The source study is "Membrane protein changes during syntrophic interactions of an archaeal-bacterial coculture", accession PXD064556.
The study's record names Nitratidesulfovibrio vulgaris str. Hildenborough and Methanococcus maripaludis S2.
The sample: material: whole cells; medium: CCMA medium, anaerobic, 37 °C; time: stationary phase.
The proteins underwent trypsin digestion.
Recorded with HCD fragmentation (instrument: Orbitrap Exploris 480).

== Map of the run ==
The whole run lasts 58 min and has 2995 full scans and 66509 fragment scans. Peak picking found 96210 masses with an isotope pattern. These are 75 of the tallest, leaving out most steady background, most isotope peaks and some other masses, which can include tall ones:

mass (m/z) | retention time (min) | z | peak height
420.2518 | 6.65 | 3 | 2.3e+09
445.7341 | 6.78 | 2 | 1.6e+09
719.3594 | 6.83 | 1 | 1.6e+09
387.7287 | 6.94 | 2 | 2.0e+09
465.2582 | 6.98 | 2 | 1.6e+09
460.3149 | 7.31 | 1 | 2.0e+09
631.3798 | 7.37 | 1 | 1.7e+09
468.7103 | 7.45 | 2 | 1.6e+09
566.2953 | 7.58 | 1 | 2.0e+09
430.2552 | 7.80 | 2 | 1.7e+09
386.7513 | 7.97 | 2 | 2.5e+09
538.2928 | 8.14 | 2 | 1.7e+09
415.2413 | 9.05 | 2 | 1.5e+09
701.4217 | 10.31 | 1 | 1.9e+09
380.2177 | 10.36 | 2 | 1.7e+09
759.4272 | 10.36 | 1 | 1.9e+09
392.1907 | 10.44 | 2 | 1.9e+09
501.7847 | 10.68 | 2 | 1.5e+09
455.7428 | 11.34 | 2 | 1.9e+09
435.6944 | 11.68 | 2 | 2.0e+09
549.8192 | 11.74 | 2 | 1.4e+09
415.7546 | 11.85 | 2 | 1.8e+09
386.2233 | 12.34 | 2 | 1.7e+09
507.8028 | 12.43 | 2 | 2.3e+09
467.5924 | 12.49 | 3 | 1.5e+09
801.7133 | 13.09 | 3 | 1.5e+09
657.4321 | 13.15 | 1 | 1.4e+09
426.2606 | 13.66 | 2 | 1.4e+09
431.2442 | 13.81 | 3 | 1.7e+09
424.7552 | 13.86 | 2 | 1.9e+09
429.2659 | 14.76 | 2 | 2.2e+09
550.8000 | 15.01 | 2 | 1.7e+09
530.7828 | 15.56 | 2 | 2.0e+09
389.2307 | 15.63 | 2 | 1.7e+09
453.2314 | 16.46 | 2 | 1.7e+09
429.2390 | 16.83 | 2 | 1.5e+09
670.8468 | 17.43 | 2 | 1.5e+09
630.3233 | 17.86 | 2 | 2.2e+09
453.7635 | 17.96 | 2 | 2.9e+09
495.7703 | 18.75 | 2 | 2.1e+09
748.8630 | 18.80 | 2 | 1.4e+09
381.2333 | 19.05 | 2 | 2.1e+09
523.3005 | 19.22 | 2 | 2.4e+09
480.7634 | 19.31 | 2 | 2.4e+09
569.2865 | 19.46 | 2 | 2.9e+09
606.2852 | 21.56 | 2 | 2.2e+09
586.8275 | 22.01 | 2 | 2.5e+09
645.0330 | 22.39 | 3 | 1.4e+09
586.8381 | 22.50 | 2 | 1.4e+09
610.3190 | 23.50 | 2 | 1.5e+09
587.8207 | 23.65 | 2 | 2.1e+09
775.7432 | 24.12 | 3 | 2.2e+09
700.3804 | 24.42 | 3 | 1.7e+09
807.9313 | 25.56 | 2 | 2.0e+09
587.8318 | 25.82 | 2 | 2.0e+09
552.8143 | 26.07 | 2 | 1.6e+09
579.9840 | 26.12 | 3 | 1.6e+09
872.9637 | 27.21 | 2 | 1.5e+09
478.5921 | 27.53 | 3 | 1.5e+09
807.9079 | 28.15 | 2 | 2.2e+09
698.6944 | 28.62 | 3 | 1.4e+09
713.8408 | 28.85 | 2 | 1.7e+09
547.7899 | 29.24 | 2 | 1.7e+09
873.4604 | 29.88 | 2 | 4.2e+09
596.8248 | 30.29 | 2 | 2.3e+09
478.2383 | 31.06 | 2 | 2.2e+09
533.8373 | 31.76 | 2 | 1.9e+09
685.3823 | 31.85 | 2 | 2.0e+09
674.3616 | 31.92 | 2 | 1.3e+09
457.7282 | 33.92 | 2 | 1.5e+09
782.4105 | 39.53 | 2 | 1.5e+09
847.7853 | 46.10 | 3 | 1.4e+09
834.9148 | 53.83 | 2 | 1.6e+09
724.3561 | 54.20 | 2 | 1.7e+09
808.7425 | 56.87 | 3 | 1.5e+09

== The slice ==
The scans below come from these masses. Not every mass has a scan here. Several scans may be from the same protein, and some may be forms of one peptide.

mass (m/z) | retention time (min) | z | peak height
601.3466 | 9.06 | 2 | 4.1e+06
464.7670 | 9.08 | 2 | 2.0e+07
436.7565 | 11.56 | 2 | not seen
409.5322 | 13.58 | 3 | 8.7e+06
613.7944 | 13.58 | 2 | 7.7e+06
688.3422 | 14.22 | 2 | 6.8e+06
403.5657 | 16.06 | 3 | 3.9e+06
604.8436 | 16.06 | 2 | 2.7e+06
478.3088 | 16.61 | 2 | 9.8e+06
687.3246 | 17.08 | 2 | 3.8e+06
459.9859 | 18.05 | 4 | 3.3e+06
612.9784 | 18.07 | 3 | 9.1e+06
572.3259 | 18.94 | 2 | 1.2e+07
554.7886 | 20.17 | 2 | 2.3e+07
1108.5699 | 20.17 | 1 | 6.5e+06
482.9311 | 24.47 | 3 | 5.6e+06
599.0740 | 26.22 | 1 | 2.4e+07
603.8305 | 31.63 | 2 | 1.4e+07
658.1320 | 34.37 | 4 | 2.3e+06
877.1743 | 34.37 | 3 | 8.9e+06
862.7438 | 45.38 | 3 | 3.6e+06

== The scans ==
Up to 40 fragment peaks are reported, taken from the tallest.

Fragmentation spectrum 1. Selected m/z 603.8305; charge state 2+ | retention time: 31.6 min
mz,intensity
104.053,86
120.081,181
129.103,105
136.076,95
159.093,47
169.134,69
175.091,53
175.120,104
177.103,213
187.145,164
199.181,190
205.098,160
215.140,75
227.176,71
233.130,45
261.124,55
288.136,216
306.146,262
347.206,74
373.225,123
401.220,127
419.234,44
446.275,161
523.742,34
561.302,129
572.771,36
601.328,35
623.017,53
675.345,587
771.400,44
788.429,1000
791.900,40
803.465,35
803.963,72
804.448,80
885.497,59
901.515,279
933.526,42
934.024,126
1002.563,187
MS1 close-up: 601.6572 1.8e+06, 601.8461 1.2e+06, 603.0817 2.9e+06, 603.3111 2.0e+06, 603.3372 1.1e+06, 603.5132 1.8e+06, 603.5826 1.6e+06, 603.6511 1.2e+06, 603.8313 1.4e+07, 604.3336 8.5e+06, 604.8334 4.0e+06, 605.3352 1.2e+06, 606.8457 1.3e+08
Call: GFTILNDVTAR (confident)
Peak identities: y1 175.12, y3 347.21, y4 446.28, y5 561.30, y6 675.35, y7 788.43, y8 901.52, y9 1002.56, b2 205.10, b3 306.15, b4 419.23, y7-NH3 771.40, b3-H2O 288.14, b4-H2O 401.22, a2 177.10, int TI-CO 187.15, int IL-CO 199.18, int TI 215.14, int IL 227.18, F immonium 120.08

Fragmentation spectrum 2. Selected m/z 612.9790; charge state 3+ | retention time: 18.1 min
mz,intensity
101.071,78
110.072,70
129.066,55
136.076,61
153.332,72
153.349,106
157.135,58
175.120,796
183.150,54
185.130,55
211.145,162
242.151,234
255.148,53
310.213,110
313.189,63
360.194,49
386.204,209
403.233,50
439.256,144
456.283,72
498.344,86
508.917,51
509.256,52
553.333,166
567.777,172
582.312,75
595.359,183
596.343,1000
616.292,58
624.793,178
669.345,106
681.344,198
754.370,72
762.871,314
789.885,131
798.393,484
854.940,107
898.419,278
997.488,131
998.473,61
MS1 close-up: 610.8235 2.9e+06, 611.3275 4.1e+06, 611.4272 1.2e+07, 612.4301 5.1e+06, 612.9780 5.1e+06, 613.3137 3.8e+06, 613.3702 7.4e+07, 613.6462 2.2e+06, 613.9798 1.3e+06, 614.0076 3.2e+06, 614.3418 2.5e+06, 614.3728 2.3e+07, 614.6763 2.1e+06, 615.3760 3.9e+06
Call: GALAYINHVNDSGGVHGR (confident)
Peak identities: y1 175.12, y6 582.31, y7 669.35, y9 898.42, y10 997.49, y11++ 567.78, y12++ 624.79, y13++ 681.34, y14++ 762.87, y15++ 798.39, y16++ 854.94, b2 129.07, b3 242.15, b4 313.19, y12-NH3++ 616.29, y14-NH3++ 754.37, y15-NH3++ 789.89, a2 101.07, int AL-CO 157.14, int AL 185.13, H immonium 110.07, Y immonium 136.08

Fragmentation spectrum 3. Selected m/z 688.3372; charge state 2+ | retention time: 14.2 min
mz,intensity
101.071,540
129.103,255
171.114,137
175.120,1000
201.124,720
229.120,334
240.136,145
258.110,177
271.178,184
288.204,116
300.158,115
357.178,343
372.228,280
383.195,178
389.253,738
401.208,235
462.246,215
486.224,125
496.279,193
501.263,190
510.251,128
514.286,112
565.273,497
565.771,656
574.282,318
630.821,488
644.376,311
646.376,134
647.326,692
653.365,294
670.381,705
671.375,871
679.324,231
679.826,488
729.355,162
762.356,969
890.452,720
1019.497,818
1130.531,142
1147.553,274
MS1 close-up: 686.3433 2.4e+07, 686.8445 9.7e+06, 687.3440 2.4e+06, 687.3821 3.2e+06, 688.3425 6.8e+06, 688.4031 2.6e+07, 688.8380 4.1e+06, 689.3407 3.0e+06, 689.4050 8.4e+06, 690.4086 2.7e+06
Call: DLQEKDGQWTR (fairly confident); DIQEKDGQWTR (doubtful)
I/L variants: identical fragment masses.
Peak identities for the first candidate: y1 175.12, y3 462.25, y5 647.33, y6 762.36, y7 890.45, y8 1019.50, y8++ 510.25, y9 1147.55, y9++ 574.28, y10++ 630.82, b2 229.12, b3 357.18, b4 486.22, b6 729.36, y9-NH3 1130.53, y9-H2O++ 565.27, y9-NH3++ 565.77, a2 201.12, precursor-H2O++ 679.32, precursor-NH3++ 679.83, int QE 258.11, Q immonium 101.07

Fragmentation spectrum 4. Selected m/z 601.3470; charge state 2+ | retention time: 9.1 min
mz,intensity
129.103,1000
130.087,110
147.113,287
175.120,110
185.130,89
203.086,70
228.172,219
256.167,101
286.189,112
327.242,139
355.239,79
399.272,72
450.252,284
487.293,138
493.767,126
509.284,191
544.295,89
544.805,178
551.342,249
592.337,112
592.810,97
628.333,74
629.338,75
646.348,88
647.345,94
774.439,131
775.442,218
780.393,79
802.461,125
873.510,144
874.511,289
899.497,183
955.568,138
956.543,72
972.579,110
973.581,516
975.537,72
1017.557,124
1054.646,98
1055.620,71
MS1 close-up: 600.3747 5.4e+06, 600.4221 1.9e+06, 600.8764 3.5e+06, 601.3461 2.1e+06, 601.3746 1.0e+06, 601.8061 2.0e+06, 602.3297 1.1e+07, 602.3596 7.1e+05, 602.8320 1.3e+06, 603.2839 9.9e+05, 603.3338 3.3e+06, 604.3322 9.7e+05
Call: IASQVKEEAVK (fairly confident)
Peak identities: y1 147.11, y7 802.46, y9 1017.56, y9++ 509.28, y10++ 544.81, b2 185.13, y1-H2O 129.10, y1-NH3 130.09, precursor-H2O++ 592.34
Looks chimeric with: VKVVKEGDVVK (2+), giving b2 228.17, b3 327.24, y6 646.35, y7 774.44, y8 873.51, y9 972.58

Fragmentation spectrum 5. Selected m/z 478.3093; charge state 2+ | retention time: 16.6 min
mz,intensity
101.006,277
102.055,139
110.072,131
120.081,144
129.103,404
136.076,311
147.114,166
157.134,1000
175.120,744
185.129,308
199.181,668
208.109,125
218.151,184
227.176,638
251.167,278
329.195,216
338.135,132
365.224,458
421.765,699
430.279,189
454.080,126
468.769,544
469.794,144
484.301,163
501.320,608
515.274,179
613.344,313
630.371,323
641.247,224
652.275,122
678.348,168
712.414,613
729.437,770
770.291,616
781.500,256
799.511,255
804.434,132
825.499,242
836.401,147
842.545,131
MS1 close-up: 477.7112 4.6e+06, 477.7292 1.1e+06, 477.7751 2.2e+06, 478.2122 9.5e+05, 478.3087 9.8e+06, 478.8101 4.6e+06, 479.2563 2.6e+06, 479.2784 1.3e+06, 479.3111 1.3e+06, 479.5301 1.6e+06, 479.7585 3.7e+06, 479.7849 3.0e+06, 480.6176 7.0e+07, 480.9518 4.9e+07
Call: ILVEGLRR (fairly confident)
Peak identities: y1 175.12, y4++ 251.17, y5 630.37, y6 729.44, y6++ 365.22, y7++ 421.77, b2 227.18, b7 781.50, y4-NH3 484.30, y5-NH3 613.34, y6-NH3 712.41, y7-NH3 825.50, a2 199.18, precursor-NH3++ 469.79, E immonium 102.06

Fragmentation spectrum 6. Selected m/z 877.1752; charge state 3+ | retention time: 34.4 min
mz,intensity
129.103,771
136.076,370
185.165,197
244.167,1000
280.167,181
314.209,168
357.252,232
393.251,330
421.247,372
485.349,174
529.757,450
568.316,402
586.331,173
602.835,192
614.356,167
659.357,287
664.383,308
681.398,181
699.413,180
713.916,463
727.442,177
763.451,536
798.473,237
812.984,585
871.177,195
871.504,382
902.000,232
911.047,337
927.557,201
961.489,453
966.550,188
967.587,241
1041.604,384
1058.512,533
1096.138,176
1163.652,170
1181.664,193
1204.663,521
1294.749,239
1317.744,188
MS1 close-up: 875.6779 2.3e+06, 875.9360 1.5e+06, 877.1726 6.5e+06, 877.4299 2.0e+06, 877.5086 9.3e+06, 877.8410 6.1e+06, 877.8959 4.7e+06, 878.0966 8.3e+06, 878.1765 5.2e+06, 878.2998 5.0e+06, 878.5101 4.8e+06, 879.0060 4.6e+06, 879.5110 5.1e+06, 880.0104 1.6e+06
Call: EPVIFLKPTSSIIYNEEAIKIPK (confident)
Peak identities: y2 244.17, y3 357.25, y4 485.35, y8 927.56, y9 1041.60, y10 1204.66, y10++ 602.84, y11 1317.74, y16++ 902.00, y19++ 1096.14, b5 586.33, b6 699.41, y1-H2O 129.10, b4-H2O 421.25, b5-H2O 568.32, b6-H2O 681.40, b11-H2O 1181.66, b12-H2O 1294.75, precursor-H2O+++ 871.18, precursor-NH3+++ 871.50, int SII 314.21, Y immonium 136.08

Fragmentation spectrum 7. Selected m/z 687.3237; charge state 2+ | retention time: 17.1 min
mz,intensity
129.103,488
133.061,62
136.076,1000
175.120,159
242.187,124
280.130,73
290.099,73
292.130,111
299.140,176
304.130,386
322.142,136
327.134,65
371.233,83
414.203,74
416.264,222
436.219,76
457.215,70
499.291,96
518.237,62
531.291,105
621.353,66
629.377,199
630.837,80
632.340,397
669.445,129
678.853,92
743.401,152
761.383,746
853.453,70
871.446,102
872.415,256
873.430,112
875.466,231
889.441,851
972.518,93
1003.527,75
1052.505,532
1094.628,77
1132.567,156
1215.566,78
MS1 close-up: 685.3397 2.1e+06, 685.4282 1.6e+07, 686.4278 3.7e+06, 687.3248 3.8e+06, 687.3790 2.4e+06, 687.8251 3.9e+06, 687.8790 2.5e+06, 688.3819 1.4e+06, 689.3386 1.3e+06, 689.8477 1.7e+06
Call: ASYYQETDAAVR (confident)
Peak identities: y1 175.12, y4 416.26, y5 531.29, y6 632.34, y7 761.38, y8 889.44, y9 1052.51, y10 1215.57, b3 322.14, y8-NH3 872.42, y8-H2O++ 436.22, b3-H2O 304.13, int YQ 292.13, int YY-CO 299.14, int YY 327.13, Y immonium 136.08

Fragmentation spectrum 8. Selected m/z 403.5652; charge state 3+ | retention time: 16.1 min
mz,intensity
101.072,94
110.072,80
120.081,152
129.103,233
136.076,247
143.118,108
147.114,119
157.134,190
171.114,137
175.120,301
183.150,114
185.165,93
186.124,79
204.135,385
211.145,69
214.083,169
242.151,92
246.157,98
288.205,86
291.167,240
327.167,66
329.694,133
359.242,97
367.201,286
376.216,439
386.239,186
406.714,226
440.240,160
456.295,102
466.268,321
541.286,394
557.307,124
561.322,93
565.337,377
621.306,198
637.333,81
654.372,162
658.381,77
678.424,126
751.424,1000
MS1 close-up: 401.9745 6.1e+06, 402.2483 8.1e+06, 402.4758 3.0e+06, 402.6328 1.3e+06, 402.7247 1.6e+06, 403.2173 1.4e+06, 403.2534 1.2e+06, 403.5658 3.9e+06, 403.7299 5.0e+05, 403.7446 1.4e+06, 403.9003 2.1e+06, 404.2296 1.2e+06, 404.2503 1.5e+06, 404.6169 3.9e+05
Call: LGSSLPLTGHAR (confident)
Peak identities: y1 175.12, y2 246.16, y4 440.24, y5 541.29, y6 654.37, y7 751.42, y7++ 376.22, b2 171.11, b4-H2O 327.17, a2 143.12, H immonium 110.07
Looks chimeric with: GAIVVYGK (2+), giving y1 147.11, y2 204.14, b3 242.15, y3 367.20, y4 466.27, y5 565.34, y6 678.42

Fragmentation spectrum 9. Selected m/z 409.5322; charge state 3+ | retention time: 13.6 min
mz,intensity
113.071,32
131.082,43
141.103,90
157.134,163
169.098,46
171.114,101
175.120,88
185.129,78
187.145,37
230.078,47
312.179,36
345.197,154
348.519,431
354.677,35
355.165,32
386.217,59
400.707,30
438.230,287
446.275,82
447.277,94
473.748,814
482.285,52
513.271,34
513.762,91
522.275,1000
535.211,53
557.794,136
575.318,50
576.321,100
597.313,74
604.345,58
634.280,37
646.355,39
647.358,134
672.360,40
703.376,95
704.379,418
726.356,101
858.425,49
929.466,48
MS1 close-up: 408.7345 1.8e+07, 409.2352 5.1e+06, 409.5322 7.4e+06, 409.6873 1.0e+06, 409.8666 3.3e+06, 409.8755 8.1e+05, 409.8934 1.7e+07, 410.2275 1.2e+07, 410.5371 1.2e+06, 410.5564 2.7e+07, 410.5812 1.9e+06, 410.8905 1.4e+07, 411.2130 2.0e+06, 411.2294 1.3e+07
Call: GTDNIEDGLHR (fairly confident)
Peak identities: y1 175.12, y2 312.18, y4 482.29, y5 597.31, y6 726.36, y6-H2O++ 354.68, y6-NH3++ 355.17, a2 131.08
Looks chimeric with: LGAEGLTR (2+), giving b2 171.11, y4 446.28, y5 575.32, y6 646.36, y7 703.38

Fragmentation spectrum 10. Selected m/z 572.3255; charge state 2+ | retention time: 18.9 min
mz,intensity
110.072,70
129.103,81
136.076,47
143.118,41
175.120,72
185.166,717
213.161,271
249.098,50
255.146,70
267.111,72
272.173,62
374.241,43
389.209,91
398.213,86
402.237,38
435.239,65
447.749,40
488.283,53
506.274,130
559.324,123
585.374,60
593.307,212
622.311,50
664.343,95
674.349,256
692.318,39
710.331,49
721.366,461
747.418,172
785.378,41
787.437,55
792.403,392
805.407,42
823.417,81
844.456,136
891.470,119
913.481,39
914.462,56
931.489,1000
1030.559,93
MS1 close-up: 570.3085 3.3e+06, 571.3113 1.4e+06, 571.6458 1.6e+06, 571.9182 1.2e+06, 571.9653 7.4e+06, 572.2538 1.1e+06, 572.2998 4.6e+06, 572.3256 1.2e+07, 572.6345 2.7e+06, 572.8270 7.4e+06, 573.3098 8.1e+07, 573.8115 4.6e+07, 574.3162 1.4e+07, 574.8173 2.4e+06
Call: IVSGIDANNLK (confident)
Peak identities: y3 374.24, y4 488.28, y5 559.32, y6 674.35, y7 787.44, y8 844.46, y9 931.49, y10 1030.56, b2 213.16, y1-H2O 129.10, y9-H2O 913.48, y9-NH3 914.46, a2 185.17

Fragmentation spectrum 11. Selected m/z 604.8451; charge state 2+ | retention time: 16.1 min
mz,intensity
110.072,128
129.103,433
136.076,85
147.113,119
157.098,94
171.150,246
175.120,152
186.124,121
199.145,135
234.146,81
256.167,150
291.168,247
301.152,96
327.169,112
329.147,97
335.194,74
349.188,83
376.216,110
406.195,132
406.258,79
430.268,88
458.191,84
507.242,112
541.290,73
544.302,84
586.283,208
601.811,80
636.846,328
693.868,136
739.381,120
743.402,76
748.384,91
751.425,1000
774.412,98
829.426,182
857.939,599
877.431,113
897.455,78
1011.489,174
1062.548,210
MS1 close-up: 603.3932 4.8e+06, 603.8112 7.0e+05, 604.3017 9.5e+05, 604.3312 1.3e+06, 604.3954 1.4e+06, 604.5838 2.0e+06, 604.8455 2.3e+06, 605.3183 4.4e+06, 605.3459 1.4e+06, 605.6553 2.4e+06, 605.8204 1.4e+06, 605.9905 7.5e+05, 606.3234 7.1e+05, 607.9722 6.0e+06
Same neutral mass as scan 8, in a different charge state and at about the same time. Recurring here: that scan's y1, y5, y7 and y7++.
Call: LGSSLPLTGHAR (fairly confident)
Peak identities: y1 175.12, y5 541.29, y7 751.43, y7++ 376.22, b4-H2O 327.17, H immonium 110.07
Looks chimeric with: VGGDVNPLGKEGQVETSK (3+), giving y1 147.11, b2 157.10, y2 234.15, b4 329.15, y3 335.19, y7 748.38, y8 877.43, y10 1062.55

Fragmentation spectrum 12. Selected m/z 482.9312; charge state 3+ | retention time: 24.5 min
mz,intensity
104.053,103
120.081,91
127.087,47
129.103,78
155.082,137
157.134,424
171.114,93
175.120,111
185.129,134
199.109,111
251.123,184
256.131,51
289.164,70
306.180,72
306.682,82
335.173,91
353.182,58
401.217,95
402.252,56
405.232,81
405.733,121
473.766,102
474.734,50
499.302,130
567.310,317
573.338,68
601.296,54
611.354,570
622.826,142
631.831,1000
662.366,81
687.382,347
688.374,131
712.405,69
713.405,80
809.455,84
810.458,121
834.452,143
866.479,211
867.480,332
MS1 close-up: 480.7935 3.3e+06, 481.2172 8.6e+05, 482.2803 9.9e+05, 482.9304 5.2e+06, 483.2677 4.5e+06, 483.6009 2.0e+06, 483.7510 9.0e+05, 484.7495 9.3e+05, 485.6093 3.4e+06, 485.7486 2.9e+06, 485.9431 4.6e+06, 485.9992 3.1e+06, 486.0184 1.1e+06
Call: ALESLRDYPLGGR (confident)
Peak identities: y1 175.12, y3 289.16, y4 402.25, y5 499.30, y6 662.37, y10++ 567.31, y11++ 631.83, y12++ 688.37, b2 185.13, y11-H2O++ 622.83, a2 157.13, int LG 171.11

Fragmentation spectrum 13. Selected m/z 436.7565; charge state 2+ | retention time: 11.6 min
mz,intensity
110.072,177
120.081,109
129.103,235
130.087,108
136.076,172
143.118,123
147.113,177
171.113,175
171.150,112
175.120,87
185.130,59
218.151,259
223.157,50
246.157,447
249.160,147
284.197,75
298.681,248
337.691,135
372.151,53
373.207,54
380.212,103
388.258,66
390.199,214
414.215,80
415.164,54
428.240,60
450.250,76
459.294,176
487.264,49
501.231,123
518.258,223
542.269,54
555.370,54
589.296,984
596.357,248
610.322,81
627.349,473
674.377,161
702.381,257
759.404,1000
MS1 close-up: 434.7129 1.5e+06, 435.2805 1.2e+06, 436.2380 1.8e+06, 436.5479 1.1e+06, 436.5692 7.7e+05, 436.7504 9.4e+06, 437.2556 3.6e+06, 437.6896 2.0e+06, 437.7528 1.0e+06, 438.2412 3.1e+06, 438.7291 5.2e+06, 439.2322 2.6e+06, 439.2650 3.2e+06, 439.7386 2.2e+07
Call: RIELDAR (leaning); RIVEEAR (doubtful)
Different peptides fit this precursor.
Peak identities for the first candidate: y1 175.12, y2 246.16, b5 627.35, b5-NH3 610.32, precursor-NH3++ 428.24
Looks chimeric with: LGIAQGDAK (2+), giving y1 147.11, b2 171.11, y2 218.15, b3 284.20, y4 390.20, y5 518.26, y6 589.30, y7 702.38, y8 759.40

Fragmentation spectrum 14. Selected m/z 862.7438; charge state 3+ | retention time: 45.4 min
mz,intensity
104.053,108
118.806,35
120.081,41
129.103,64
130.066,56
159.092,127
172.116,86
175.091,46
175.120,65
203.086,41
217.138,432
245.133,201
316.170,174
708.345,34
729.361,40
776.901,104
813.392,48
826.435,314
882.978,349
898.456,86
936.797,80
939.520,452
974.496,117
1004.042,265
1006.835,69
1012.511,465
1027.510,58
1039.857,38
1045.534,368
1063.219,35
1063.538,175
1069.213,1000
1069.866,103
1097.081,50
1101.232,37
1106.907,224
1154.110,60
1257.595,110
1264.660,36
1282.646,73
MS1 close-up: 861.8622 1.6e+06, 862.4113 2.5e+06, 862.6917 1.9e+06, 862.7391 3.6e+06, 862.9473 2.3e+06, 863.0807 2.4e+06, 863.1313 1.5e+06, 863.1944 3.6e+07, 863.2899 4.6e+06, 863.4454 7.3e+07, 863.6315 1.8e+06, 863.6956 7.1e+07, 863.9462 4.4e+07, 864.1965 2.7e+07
Call: no reliable match

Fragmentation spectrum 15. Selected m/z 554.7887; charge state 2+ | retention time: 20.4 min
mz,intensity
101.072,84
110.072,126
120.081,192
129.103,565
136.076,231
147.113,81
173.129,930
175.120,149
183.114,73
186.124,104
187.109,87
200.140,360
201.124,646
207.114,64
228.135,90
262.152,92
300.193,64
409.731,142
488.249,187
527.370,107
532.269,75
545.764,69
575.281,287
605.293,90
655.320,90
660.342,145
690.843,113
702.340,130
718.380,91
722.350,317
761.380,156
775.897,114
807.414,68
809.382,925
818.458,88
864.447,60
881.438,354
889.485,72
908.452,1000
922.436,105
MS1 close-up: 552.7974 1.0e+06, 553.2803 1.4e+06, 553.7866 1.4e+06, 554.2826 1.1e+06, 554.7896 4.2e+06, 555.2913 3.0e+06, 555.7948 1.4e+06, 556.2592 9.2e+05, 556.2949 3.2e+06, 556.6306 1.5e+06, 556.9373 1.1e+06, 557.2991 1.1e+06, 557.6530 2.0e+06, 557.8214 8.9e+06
Call: TVVSFSPESR (confident)
Peak identities: y1 175.12, y2 262.15, y4 488.25, y5 575.28, y6 722.35, y7 809.38, y8 908.45, b2 201.12, b3 300.19, b7 718.38, b2-H2O 183.11, a2 173.13, int VS 187.11, F immonium 120.08

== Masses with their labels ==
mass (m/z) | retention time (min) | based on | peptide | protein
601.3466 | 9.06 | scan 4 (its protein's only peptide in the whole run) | IASQVKEEAVK | map (rests on one peptide)
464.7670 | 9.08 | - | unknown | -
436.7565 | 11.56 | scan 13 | RIELDAR (uncertain) | Lipoprotein, putative (Q72EJ5), if the peptide is right
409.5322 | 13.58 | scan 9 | GTDNIEDGLHR | Lipoprotein, putative (Q72EJ5)
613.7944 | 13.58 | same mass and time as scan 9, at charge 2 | GTDNIEDGLHR | Lipoprotein, putative (Q72EJ5)
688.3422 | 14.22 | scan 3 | DLQEKDGQWTR | hpcE
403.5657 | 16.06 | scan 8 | LGSSLPLTGHAR | Lipoprotein, putative (Q72EJ5)
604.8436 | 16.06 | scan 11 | LGSSLPLTGHAR | Lipoprotein, putative (Q72EJ5)
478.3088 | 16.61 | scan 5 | ILVEGLRR | Lipoprotein, putative (Q72EJ5)
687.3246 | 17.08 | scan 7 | ASYYQETDAAVR | Lipoprotein, putative (Q72EJ5)
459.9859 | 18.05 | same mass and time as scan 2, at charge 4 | GALAYINHVNDSGGVHGR | Lipoprotein, putative (Q72EJ5)
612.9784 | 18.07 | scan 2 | GALAYINHVNDSGGVHGR | Lipoprotein, putative (Q72EJ5)
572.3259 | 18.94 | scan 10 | IVSGIDANNLK | hpcE
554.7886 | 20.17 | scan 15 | TVVSFSPESR | Lipoprotein, putative (Q72EJ5)
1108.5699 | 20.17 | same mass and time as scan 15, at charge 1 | TVVSFSPESR | Lipoprotein, putative (Q72EJ5)
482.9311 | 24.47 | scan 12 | ALESLRDYPLGGR | Lipoprotein, putative (Q72EJ5)
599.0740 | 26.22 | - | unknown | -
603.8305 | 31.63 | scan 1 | GFTILNDVTAR | hpcE
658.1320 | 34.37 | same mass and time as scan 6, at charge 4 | EPVIFLKPTSSIIYNEEAIKIPK | hpcE
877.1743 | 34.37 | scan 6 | EPVIFLKPTSSIIYNEEAIKIPK | hpcE
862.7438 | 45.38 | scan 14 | unknown | -

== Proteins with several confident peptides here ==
- Scans 1, 3, 6 and 10: 4 peptides of 5-oxopent-3-ene-1,2,5-tricarboxylate decarboxylase (hpcE, Q6M0X4, Methanococcus maripaludis). These scans cover residues 29-51, 84-105 and 119-129 of its 202 residues.
- Scans 2, 5, 7, 8, 9, 11, 12 and 15: 7 peptides of Lipoprotein, putative (DVU_0583, Q72EJ5, Nitratidesulfovibrio vulgaris). These scans cover residues 52-63, 72-89, 167-178, 226-236, 342-349 and 362-384 of its 423 residues. Scan 13 may belong here too.